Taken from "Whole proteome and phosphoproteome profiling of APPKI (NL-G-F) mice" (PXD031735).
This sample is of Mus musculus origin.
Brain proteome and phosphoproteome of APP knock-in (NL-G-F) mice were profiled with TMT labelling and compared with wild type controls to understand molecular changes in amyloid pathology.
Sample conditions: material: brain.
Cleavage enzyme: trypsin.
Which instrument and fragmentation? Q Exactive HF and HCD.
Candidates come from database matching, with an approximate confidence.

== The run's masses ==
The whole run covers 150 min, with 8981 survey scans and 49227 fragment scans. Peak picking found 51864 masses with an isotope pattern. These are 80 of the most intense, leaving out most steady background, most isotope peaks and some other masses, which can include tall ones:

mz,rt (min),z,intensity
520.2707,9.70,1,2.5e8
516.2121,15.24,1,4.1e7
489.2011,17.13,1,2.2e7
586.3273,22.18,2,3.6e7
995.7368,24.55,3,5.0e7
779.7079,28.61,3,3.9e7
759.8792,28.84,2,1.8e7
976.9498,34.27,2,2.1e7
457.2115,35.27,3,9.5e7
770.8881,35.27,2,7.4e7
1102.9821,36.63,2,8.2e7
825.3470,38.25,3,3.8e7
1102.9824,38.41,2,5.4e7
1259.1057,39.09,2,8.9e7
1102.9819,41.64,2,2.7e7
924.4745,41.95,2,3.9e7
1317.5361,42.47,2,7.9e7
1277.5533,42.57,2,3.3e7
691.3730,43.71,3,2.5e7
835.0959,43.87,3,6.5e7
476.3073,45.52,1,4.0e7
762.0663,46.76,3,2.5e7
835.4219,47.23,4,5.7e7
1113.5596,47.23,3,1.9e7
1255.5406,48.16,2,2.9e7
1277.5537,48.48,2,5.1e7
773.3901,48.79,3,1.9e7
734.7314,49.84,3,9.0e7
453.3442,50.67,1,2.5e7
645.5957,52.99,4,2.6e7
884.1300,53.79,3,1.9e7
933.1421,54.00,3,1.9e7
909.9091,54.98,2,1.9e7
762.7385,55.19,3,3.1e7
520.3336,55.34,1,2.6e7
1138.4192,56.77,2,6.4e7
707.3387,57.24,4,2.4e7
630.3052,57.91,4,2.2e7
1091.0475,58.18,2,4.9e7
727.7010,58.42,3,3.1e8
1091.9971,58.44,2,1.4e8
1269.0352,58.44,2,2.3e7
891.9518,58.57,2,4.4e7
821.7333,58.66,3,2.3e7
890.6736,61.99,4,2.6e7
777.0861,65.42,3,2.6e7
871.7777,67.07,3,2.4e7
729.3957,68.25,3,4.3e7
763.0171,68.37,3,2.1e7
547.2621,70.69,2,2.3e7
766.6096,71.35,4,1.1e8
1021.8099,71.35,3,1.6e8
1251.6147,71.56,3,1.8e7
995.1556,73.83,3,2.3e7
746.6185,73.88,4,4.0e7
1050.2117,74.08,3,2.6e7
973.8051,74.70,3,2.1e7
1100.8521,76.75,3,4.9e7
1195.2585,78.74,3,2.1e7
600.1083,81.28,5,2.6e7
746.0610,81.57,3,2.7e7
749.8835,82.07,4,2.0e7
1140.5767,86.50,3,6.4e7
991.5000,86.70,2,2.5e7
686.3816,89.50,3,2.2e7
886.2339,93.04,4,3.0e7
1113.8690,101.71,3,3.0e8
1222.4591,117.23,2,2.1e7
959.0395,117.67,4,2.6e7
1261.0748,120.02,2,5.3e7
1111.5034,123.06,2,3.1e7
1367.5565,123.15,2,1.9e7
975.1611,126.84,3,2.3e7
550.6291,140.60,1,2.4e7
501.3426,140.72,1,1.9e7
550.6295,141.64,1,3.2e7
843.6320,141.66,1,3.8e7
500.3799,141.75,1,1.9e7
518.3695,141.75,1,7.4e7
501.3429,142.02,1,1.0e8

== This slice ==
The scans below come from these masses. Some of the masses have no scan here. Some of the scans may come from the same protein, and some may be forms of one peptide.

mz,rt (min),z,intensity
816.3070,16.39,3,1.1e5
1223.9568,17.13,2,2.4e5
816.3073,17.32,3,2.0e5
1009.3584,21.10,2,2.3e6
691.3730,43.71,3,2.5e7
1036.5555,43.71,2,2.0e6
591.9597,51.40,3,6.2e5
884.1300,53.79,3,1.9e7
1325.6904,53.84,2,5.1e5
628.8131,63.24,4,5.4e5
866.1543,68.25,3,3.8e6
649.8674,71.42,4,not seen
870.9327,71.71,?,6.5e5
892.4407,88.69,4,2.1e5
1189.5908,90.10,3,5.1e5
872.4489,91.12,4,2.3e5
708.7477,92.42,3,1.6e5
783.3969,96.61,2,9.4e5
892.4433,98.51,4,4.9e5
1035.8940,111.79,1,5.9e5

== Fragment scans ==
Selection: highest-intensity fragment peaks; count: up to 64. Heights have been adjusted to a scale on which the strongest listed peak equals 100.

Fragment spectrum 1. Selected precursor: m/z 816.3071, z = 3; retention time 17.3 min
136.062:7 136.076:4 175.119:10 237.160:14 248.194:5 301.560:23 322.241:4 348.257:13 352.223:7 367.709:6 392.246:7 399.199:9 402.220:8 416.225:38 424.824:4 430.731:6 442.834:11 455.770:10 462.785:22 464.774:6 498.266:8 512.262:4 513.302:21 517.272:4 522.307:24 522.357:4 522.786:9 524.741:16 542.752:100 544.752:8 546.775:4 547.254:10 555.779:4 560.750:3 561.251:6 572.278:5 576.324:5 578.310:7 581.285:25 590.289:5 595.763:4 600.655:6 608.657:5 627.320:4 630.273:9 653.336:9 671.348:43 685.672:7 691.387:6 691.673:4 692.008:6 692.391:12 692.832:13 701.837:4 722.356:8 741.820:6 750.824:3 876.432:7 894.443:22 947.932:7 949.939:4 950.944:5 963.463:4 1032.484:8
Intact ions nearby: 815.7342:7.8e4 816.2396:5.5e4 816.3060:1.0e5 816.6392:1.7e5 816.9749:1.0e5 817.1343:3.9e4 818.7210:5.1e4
Potential peptides: {"[TMTpro]-SGERS[Phospho]GYS[Phospho]S[Phospho]PGS[Phospho]PGTPGSR": "95%"}
Source protein: Microtubule-associated protein tau (Mapt, P10637)
Marked peaks:
136.076  immonium Y
175.119  y1
367.709  b4++
392.246  b1
399.199  y4-NH3
402.220  b5-H3PO4++
416.225  y4
430.731  b6-H3PO4++
512.262  b7-H3PO4++
517.272  y5
561.251  b7++
578.310  b3
595.763  b8-H3PO4++
653.336  y7-H2O
671.348  y7
894.443  y10-H3PO4

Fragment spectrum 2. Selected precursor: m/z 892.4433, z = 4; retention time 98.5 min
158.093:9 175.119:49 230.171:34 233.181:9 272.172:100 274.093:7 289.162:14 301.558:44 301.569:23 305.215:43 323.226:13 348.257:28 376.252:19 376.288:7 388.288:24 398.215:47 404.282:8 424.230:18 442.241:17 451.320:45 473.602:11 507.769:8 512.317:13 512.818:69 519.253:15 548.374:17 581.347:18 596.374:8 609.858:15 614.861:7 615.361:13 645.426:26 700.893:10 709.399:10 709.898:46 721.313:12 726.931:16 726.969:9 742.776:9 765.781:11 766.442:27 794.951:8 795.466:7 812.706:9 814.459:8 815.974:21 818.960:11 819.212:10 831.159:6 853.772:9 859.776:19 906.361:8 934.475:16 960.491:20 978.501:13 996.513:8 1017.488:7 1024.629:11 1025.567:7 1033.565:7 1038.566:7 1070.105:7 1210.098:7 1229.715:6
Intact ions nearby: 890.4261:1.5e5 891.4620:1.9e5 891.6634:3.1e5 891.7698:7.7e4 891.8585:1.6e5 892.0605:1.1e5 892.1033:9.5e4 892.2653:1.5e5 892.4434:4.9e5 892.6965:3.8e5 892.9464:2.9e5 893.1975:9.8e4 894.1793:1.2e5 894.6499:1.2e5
Potential peptides: {"[TMTpro]-AK[TMTpro]TDHGAEIVY[Phospho]K[TMTpro]S[Phospho]PVVSGDTS[Phospho]PR": "70%", "[TMTpro]-AK[TMTpro]TDHGAEIVYK[TMTpro]S[Phospho]PVVS[Phospho]GDTS[Phospho]PR": "15%", "[TMTpro]-AK[TMTpro]TDHGAEIVY[Phospho]K[TMTpro]S[Phospho]PVVSGDT[Phospho]SPR": "5%", "[TMTpro]-AK[TMTpro]TDHGAEIVY[Phospho]K[TMTpro]SPVVS[Phospho]GDTS[Phospho]PR": "5%"}
Source protein: Microtubule-associated protein tau (Mapt, P10637)
Marked peaks for the leading candidate:
158.093  y1-NH3
175.119  y1
272.172  y2
305.215  cleaved tag
348.257  a1
376.252  b1
442.241  y4-H3PO4
473.602  b8+++
512.818  b4++
581.347  b5++
609.858  b6++
700.893  b8-H2O++
709.898  b8++
766.442  b9++
815.974  b10++
996.513  y10-H3PO4
1024.629  b4

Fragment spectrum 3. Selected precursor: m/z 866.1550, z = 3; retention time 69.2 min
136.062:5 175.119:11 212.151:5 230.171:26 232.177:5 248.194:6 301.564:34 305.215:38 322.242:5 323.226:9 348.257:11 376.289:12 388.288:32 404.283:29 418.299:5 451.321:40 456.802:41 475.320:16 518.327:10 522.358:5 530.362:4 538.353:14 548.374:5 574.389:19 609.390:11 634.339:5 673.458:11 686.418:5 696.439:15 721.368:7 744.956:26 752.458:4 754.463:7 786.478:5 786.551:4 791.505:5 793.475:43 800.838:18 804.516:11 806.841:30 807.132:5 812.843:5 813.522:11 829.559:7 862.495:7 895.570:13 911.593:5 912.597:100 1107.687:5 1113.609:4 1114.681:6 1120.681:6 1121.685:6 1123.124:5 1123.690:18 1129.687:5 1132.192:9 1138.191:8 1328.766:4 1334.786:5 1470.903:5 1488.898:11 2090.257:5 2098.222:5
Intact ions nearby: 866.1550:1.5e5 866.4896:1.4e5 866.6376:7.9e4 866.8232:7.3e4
Potential peptides: {"[TMTpro]-VAVVRT[Phospho]PPK[TMTpro]S[Phospho]PSASK[TMTpro]": "99%"}
Source protein: Microtubule-associated protein tau (Mapt, P10637)
Marked peaks:
305.215  cleaved tag
376.289  a1
404.283  b1
451.321  y1
456.802  b6-H3PO4++
475.320  b2
530.362  int. PK[TMTpro]
538.353  y2
574.389  b3
609.390  y3
673.458  b4
744.956  y9-H3PO4++
793.475  y5
829.559  b5
862.495  y6-H3PO4
912.597  b6-H3PO4
1488.898  y9-H3PO4

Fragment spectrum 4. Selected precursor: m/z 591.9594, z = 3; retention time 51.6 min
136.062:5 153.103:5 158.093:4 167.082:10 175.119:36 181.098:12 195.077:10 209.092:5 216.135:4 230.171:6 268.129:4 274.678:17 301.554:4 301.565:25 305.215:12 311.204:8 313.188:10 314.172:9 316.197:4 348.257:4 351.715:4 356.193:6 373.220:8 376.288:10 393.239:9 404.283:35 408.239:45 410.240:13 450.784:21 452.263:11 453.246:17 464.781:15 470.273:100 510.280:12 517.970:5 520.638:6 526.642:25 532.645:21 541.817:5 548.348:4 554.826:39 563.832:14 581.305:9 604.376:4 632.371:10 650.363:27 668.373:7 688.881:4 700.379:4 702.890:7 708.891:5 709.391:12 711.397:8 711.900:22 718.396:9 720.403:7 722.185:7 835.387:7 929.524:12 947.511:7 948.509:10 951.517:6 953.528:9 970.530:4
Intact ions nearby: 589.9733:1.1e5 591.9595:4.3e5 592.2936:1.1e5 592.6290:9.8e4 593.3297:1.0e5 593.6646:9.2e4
Potential peptides: {"[TMTpro]-SRT[Phospho]PSLPT[Phospho]PPTR": "55%", "[TMTpro]-SRTPS[Phospho]LPT[Phospho]PPTR": "40%"}
Source protein: Microtubule-associated protein tau (Mapt, P10637)
Marked peaks for the leading candidate:
158.093  y1-NH3
175.119  y1
274.678  b2++
305.215  cleaved tag
316.197  b3-H3PO4++
356.193  y3-NH3
373.220  y3
408.239  b5-H3PO4++
452.263  y4-H2O
453.246  y4-NH3
464.781  b6-H3PO4++
470.273  y4
548.348  b2
650.363  y6-H3PO4

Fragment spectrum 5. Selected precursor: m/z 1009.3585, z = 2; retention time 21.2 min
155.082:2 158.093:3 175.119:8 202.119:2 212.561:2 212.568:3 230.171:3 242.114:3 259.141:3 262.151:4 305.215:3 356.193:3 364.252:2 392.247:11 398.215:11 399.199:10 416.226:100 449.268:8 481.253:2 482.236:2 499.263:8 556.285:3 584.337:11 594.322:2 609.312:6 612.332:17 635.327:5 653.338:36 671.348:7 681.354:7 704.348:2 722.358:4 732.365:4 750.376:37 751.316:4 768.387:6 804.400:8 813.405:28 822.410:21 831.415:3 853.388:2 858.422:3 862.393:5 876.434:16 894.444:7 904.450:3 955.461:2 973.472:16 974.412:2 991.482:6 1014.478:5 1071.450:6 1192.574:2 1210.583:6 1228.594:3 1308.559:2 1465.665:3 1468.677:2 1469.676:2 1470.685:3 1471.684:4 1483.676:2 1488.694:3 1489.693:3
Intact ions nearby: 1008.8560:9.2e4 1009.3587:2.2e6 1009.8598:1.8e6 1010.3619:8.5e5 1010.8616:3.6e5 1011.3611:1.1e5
Compared with scan 1, this peptide measures about 429.20 Da lighter. Recurring here: scan 1's b1, y1 and y4.
Potential peptides: {"[TMTpro]-SGYS[Phospho]S[Phospho]PGS[Phospho]PGT[Phospho]PGSR": "95%"}
Source protein: Microtubule-associated protein tau (Mapt, P10637)
Marked peaks:
155.082  int. PG
158.093  y1-NH3
175.119  y1
242.114  int. PGS
262.151  y2
305.215  cleaved tag
364.252  a1
392.247  b1
398.215  y4-H2O
399.199  y4-NH3
416.226  y4
449.268  b2
499.263  y5-H3PO4
556.285  y6-H3PO4
584.337  a3
594.322  b3-H2O
612.332  b3
653.338  y7-H3PO4
681.354  b4-H3PO4
751.316  y7
974.412  y10-H3PO4

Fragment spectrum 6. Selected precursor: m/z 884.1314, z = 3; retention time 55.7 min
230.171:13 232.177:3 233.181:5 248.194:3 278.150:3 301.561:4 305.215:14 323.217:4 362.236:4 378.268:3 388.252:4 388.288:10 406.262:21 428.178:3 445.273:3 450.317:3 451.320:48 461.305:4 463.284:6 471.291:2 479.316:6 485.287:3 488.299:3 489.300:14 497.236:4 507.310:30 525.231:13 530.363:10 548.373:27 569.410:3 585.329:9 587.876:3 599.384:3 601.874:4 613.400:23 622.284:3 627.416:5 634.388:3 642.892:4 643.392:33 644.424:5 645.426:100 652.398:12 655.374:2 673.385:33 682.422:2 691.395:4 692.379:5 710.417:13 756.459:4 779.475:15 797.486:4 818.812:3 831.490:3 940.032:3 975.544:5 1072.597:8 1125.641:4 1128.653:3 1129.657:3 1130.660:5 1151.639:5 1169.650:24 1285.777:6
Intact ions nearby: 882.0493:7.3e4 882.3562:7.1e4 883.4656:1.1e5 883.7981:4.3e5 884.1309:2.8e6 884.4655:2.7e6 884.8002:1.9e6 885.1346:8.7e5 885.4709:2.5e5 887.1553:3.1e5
Potential peptides: {"[TMTpro]-TTPS[Phospho]PK[TMTpro]T[Phospho]PPGSGEPPK[TMTpro]": "98%"}
Source protein: Microtubule-associated protein tau (Mapt, P10637)
Marked peaks:
305.215  cleaved tag
323.217  y3++
378.268  a1
406.262  b1
428.178  int. PGSGE
451.320  y1
479.316  a2
489.300  b2-H2O
507.310  b2
525.231  int. PPGSGE
530.363  y2-H2O
548.373  y2
585.329  y9++
601.874  b6-H3PO4++
627.416  y3-H2O
645.426  y3
673.385  b4-H3PO4
692.379  b7-H3PO4++
756.459  y4-H2O
831.490  y5
975.544  y7
1072.597  y8
1151.639  y9-H2O
1169.650  y9

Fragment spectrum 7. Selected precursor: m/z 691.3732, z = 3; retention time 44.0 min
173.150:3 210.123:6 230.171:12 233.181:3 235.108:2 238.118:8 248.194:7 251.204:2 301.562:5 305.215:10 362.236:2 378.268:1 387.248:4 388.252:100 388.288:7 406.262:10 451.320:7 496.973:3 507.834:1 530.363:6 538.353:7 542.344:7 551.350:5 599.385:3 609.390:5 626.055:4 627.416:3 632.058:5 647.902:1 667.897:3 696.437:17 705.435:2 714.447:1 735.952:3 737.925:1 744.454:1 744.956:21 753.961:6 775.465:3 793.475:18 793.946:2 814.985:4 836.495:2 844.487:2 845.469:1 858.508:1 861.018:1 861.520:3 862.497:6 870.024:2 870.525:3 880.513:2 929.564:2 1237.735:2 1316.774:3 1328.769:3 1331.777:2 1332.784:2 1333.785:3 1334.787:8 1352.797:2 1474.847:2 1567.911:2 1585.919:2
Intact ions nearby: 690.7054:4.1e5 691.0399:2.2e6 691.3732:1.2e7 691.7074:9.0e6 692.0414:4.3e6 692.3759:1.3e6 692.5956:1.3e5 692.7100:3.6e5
Compared with scan 3, the neutral mass is about 524.35 Da lighter. The peaks in common include scan 3's y1, y2, y3 and y5.
Potential peptides: {"[TMTpro]-T[Phospho]PPK[TMTpro]S[Phospho]PSASK[TMTpro]": "90%", "[TMTpro]-T[Phospho]PPK[TMTpro]SPS[Phospho]ASK[TMTpro]": "10%"}
Source protein: Microtubule-associated protein tau (Mapt, P10637)
Marked peaks for the leading candidate:
305.215  cleaved tag
451.320  y1
507.834  b4-H3PO4++
538.353  y2
609.390  y3
627.416  int. PPK[TMTpro]
647.902  y7-H3PO4++
744.956  y9-H3PO4++
775.465  y5-H2O
793.475  y5
793.946  y9++
862.497  y6-H3PO4

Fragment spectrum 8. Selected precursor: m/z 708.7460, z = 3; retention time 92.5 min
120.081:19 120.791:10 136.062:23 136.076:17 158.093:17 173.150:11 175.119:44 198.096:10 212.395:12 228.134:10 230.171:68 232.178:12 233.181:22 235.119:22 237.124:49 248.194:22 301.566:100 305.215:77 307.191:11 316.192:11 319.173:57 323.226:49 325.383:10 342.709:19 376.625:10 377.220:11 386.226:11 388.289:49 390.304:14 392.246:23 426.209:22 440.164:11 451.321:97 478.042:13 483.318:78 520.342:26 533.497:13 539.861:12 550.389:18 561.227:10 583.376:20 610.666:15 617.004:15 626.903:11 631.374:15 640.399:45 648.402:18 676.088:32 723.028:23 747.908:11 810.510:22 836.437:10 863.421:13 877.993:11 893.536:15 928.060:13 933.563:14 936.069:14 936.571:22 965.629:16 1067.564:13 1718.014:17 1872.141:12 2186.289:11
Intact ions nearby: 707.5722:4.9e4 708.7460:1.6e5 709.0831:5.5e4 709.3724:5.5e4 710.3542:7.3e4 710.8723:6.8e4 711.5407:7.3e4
Potential peptides: {"[TMTpro]-K[TMTpro]LDLSNVQS[Phospho]K[TMTpro]": "90%"}
Source protein: Microtubule-associated protein tau (Mapt, P10637)
Marked peaks:
305.215  cleaved tag
451.321  y1
483.318  b3++
520.342  y2-H3PO4
539.861  b4++
583.376  b5++
640.399  b6++
648.402  y3-H3PO4
676.088  prec-H3PO4+++
965.629  b3

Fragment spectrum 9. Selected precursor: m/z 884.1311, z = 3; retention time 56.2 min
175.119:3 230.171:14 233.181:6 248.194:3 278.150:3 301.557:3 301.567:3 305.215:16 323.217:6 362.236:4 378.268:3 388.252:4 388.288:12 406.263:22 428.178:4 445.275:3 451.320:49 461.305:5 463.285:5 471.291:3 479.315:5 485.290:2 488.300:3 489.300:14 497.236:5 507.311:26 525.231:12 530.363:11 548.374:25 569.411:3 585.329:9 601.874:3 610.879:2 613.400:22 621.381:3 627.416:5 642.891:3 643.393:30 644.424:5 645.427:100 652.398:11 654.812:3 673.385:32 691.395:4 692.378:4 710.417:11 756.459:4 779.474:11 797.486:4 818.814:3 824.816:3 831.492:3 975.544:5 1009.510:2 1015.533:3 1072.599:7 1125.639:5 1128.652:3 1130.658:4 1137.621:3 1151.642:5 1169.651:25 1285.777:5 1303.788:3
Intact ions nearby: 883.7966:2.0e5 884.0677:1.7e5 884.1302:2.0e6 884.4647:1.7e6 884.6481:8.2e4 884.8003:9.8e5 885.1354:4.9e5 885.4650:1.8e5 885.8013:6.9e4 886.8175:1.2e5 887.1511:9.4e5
The same precursor as scan 6. Recurring here: scan 6's y2, y3, y3++, y5, y7, y8, y9 and y9++.
Potential peptides: {"[TMTpro]-TTPS[Phospho]PK[TMTpro]T[Phospho]PPGSGEPPK[TMTpro]": "98%"}
Source protein: Microtubule-associated protein tau (Mapt, P10637)
Marked peaks:
305.215  cleaved tag
323.217  y3++
378.268  a1
406.263  b1
428.178  int. PGSGE
451.320  y1
479.315  a2
489.300  b2-H2O
507.311  b2
525.231  int. PPGSGE
530.363  y2-H2O
548.374  y2
585.329  y9++
601.874  b6-H3PO4++
627.416  y3-H2O
645.427  y3
673.385  b4-H3PO4
692.378  b7-H3PO4++
756.459  y4-H2O
831.492  y5
975.544  y7
1072.599  y8
1151.642  y9-H2O
1169.651  y9

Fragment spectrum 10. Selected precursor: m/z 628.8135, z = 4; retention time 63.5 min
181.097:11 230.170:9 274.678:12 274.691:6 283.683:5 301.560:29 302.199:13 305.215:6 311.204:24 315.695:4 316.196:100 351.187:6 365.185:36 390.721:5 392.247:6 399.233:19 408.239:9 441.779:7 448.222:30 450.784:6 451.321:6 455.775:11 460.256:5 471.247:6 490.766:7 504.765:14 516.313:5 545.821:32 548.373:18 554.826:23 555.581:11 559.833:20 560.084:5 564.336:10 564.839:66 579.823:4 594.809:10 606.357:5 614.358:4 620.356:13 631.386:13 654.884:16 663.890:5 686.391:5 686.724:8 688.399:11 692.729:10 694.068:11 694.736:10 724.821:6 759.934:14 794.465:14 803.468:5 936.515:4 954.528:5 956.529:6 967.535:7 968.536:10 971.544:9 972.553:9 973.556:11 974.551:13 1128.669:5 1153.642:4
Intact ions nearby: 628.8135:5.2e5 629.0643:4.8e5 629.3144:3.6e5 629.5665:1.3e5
Potential peptides: {"[TMTpro]-SRT[Phospho]PS[Phospho]LPT[Phospho]PPTREPK[TMTpro]": "99%"}
Source protein: Microtubule-associated protein tau (Mapt, P10637)
Marked peaks:
274.678  b2++
274.691  y2++
305.215  cleaved tag
316.196  b3-H3PO4++
365.185  b3++
392.247  b1
448.222  b5-H3PO4++
451.321  y1
504.765  b6-H3PO4++
516.313  y6++
548.373  y2
564.839  y7++
606.357  y8-H3PO4++
631.386  b3-H3PO4
654.884  y9-H3PO4++
1128.669  y7

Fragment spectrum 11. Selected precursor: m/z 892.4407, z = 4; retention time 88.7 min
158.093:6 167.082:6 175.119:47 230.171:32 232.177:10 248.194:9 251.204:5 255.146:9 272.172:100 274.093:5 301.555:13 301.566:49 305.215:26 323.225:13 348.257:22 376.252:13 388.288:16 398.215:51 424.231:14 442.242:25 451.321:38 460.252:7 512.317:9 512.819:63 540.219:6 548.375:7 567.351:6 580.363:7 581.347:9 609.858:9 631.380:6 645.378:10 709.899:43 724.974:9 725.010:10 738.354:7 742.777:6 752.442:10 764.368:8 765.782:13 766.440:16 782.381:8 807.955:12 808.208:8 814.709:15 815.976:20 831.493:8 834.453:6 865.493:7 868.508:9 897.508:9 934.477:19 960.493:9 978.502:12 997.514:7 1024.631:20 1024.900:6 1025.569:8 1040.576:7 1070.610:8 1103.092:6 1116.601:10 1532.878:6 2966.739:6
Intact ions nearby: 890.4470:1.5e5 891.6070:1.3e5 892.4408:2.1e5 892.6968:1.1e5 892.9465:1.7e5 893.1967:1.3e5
Potential peptides: {"[TMTpro]-AK[TMTpro]TDHGAEIVYK[TMTpro]S[Phospho]PVVS[Phospho]GDTS[Phospho]PR": "80%", "[TMTpro]-AK[TMTpro]TDHGAEIVYK[TMTpro]S[Phospho]PVVS[Phospho]GDT[Phospho]SPR": "5%", "[TMTpro]-AK[TMTpro]TDHGAEIVY[Phospho]K[TMTpro]SPVVS[Phospho]GDTS[Phospho]PR": "5%"}
Source protein: Microtubule-associated protein tau (Mapt, P10637)
Marked peaks for the leading candidate:
158.093  y1-NH3
175.119  y1
255.146  y2-NH3
272.172  y2
305.215  cleaved tag
348.257  a1
376.252  b1
442.242  y4-H3PO4
512.819  b4++
540.219  y4
581.347  b5++
609.858  b6++
645.378  b7++
709.899  b8++
742.777  b12+++
766.440  b9++
815.976  b10++
897.508  b11++
1024.631  b4

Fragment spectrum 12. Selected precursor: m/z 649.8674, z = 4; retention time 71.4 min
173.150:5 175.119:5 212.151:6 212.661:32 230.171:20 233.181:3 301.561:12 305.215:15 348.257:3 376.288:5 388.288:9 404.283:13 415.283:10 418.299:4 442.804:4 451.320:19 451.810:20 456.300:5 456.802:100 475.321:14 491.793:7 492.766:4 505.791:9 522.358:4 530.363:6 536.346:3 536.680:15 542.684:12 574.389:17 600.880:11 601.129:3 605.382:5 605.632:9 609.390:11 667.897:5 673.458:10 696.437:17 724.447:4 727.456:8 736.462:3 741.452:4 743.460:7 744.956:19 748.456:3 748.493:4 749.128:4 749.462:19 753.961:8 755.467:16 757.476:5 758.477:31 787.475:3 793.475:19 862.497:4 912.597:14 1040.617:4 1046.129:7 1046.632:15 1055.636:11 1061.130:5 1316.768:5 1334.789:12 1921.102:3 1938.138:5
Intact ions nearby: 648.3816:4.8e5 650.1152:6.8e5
The same neutral mass as scan 3, at another charge, but 2 min later. Recurring here: scan 3's b1, b2, b3, b4, y1, y3 and y5.
Potential peptides: {"[TMTpro]-VAVVRT[Phospho]PPK[TMTpro]S[Phospho]PSASK[TMTpro]": "98%"}
Source protein: Microtubule-associated protein tau (Mapt, P10637)
Marked peaks:
305.215  cleaved tag
376.288  a1
404.283  b1
415.283  b5++
451.320  y1
456.802  b6-H3PO4++
475.321  b2
505.791  b6++
530.363  int. PK[TMTpro]
574.389  b3
609.390  y3
673.458  b4
696.437  y8-H3PO4++
744.956  y9-H3PO4++
793.475  y5
862.497  y6-H3PO4
912.597  b6-H3PO4

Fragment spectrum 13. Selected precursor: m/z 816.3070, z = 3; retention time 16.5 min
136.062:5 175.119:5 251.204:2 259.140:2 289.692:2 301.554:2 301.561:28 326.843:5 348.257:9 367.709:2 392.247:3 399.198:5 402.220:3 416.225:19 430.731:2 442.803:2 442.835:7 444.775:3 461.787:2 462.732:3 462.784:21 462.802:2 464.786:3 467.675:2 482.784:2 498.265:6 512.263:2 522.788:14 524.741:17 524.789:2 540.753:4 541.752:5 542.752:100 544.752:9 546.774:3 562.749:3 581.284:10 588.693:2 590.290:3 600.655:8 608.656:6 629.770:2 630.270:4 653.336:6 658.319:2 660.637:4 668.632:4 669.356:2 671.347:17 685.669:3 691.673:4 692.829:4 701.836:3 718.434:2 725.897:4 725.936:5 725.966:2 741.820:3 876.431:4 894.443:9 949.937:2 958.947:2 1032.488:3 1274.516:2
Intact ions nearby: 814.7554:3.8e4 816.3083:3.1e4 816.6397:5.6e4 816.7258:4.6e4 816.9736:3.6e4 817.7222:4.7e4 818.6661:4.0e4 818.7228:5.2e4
Same precursor as scan 1. Recurring here: that scan's b1, b4++, y1, y4 and y7.
Potential peptides: {"[TMTpro]-SGERS[Phospho]GYS[Phospho]S[Phospho]PGS[Phospho]PGTPGSR": "75%", "[TMTpro]-SGERS[Phospho]GY[Phospho]SS[Phospho]PGS[Phospho]PGTPGSR": "10%", "something else": "15%"}
Source protein: Microtubule-associated protein tau (Mapt, P10637)
Marked peaks for the leading candidate:
175.119  y1
259.140  y5++
367.709  b4++
392.247  b1
399.198  y4-NH3
402.220  b5-H3PO4++
416.225  y4
430.731  b6-H3PO4++
512.263  b7-H3PO4++
653.336  y7-H2O
671.347  y7
894.443  y10-H3PO4

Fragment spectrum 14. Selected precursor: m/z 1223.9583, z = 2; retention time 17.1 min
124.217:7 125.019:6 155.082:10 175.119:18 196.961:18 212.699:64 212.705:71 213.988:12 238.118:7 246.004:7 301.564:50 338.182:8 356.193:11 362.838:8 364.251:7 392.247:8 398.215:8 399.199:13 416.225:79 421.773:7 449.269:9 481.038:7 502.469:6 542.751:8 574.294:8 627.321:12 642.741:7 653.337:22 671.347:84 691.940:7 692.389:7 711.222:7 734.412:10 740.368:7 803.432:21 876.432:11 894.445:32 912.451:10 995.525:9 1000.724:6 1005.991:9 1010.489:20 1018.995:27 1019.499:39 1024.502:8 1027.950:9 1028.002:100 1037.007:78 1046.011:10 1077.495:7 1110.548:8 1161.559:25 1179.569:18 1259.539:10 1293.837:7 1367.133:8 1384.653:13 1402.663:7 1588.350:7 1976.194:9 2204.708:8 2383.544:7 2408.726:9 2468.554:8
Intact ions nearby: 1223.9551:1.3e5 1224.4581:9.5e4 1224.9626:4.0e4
Potential peptides: {"[TMTpro]-SGERS[Phospho]GYS[Phospho]S[Phospho]PGS[Phospho]PGTPGSR": "25%", "[TMTpro]-SGERS[Phospho]GY[Phospho]SS[Phospho]PGS[Phospho]PGTPGSR": "25%", "[TMTpro]-SGERS[Phospho]GY[Phospho]S[Phospho]S[Phospho]PGSPGTPGSR": "20%", "[TMTpro]-SGERSGY[Phospho]S[Phospho]S[Phospho]PGS[Phospho]PGTPGSR": "10%", "something else": "20%"}
Source protein: Microtubule-associated protein tau (Mapt, P10637), if the peptide is right
Marked peaks for the leading candidate:
175.119  y1
364.251  a1
392.247  b1
398.215  y4-H2O
399.199  y4-NH3
416.225  y4
449.269  b2
574.294  y6
653.337  y7-H2O
671.347  y7
734.412  b4
740.368  y8-H3PO4
803.432  b5-H3PO4
894.445  y10-H3PO4

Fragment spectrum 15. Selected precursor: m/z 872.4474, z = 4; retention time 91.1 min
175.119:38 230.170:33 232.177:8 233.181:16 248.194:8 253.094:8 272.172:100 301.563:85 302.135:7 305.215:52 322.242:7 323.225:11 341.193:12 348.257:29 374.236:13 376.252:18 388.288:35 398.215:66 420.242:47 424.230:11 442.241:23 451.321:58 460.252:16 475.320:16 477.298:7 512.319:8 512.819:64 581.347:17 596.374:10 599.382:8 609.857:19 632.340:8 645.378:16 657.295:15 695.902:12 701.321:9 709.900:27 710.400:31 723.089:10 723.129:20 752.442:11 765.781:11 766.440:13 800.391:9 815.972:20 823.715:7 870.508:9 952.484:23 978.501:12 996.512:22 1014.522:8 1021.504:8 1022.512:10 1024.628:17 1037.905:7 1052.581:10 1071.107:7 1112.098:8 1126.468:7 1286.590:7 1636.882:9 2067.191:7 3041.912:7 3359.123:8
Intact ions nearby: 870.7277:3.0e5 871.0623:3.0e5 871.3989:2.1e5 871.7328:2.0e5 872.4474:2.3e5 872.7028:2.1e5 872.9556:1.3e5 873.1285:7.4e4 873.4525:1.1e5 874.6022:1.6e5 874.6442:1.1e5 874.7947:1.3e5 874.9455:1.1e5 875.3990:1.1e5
Potential peptides: {"[TMTpro]-AK[TMTpro]TDHGAEIVYK[TMTpro]S[Phospho]PVVSGDTS[Phospho]PR": "45%", "[TMTpro]-AK[TMTpro]TDHGAEIVYK[TMTpro]S[Phospho]PVVS[Phospho]GDTSPR": "20%", "[TMTpro]-AK[TMTpro]TDHGAEIVY[Phospho]K[TMTpro]SPVVSGDTS[Phospho]PR": "15%", "[TMTpro]-AK[TMTpro]TDHGAEIVY[Phospho]K[TMTpro]SPVVS[Phospho]GDTSPR": "5%", "something else": "15%"}
Source protein: Microtubule-associated protein tau (Mapt, P10637)
Marked peaks for the leading candidate:
175.119  y1
272.172  y2
305.215  cleaved tag
341.193  y3-H3PO4
348.257  a1
376.252  b1
442.241  y4-H3PO4
512.819  b4++
581.347  b5++
609.857  b6++
645.378  b7++
701.321  y7-H3PO4
709.900  b8++
710.400  b8++ 13C
766.440  b9++
800.391  y8-H3PO4
815.972  b10++
996.512  y10-H3PO4
1024.628  b4

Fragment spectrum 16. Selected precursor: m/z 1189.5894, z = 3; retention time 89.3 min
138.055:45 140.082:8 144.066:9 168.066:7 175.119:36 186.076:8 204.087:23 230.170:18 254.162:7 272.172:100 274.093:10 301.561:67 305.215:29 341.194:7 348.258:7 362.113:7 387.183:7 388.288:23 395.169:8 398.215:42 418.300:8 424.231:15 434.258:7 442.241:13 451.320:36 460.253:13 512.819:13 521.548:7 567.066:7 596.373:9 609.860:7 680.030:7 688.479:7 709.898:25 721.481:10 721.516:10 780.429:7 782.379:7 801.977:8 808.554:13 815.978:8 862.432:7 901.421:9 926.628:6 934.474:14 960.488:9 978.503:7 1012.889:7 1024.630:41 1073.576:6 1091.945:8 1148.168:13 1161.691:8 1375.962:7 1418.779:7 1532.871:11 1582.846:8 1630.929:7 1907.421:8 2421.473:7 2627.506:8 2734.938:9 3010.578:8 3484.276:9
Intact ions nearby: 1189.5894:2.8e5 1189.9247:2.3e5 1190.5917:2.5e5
Potential peptides: {"[TMTpro]-AK[TMTpro]TDHGAEIVYK[TMTpro]S[Phospho]PVVS[Phospho]GDTS[Phospho]PR": "90%"}
Source protein: Microtubule-associated protein tau (Mapt, P10637)
Marked peaks:
175.119  y1
254.162  y2-H2O
272.172  y2
305.215  cleaved tag
341.194  y3-H3PO4
348.258  a1
395.169  int. HGAE
442.241  y4-H3PO4
512.819  b4++
609.860  b6++
709.898  b8++
808.554  b2
815.978  b10++
1024.630  b4
1148.168  b13-H3PO4++
1161.691  b5
1418.779  b8
1630.929  b10

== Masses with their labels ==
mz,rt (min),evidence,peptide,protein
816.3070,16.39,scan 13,[TMTpro]-SGERS[Phospho]GYS[Phospho]S[Phospho]PGS[Phospho]PGTPGSR (site uncertain),Mapt
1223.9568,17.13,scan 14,[TMTpro]-SGERS[Phospho]GYS[Phospho]S[Phospho]PGS[Phospho]PGTPGSR (only a guess),"Mapt, if the peptide is right"
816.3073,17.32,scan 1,[TMTpro]-SGERS[Phospho]GYS[Phospho]S[Phospho]PGS[Phospho]PGTPGSR,Mapt
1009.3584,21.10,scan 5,[TMTpro]-SGYS[Phospho]S[Phospho]PGS[Phospho]PGT[Phospho]PGSR,Mapt
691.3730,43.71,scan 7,[TMTpro]-T[Phospho]PPK[TMTpro]S[Phospho]PSASK[TMTpro] (site uncertain),Mapt
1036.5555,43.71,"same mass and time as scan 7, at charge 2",[TMTpro]-T[Phospho]PPK[TMTpro]S[Phospho]PSASK[TMTpro] (site uncertain),Mapt
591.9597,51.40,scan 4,[TMTpro]-SRT[Phospho]PSLPT[Phospho]PPTR (site uncertain),Mapt
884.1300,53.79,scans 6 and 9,[TMTpro]-TTPS[Phospho]PK[TMTpro]T[Phospho]PPGSGEPPK[TMTpro],Mapt
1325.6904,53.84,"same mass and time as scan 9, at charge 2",[TMTpro]-TTPS[Phospho]PK[TMTpro]T[Phospho]PPGSGEPPK[TMTpro],Mapt
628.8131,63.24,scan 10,[TMTpro]-SRT[Phospho]PS[Phospho]LPT[Phospho]PPTREPK[TMTpro],Mapt
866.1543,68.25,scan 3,[TMTpro]-VAVVRT[Phospho]PPK[TMTpro]S[Phospho]PSASK[TMTpro],Mapt
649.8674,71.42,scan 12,[TMTpro]-VAVVRT[Phospho]PPK[TMTpro]S[Phospho]PSASK[TMTpro],Mapt
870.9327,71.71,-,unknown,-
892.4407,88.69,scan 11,[TMTpro]-AK[TMTpro]TDHGAEIVYK[TMTpro]S[Phospho]PVVS[Phospho]GDTS[Phospho]PR (site uncertain),Mapt
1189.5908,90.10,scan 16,[TMTpro]-AK[TMTpro]TDHGAEIVYK[TMTpro]S[Phospho]PVVS[Phospho]GDTS[Phospho]PR,Mapt
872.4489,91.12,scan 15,[TMTpro]-AK[TMTpro]TDHGAEIVYK[TMTpro]S[Phospho]PVVSGDTS[Phospho]PR (site uncertain),Mapt
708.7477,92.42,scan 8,[TMTpro]-K[TMTpro]LDLSNVQS[Phospho]K[TMTpro],Mapt
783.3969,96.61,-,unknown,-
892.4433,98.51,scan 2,[TMTpro]-AK[TMTpro]TDHGAEIVY[Phospho]K[TMTpro]S[Phospho]PVVSGDTS[Phospho]PR (site uncertain),Mapt
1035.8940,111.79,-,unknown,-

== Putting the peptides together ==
- Scans 1, 2, 3, 4, 5, 6, 7, 8, 9, 10, 11, 12, 13, 15 and 16: 9 peptides of Microtubule-associated protein tau (Mapt, P10637). These scans cover residues 467-516, 518-532, 573-582 and 676-698 of its 733 residues. Scan 14 may belong here too.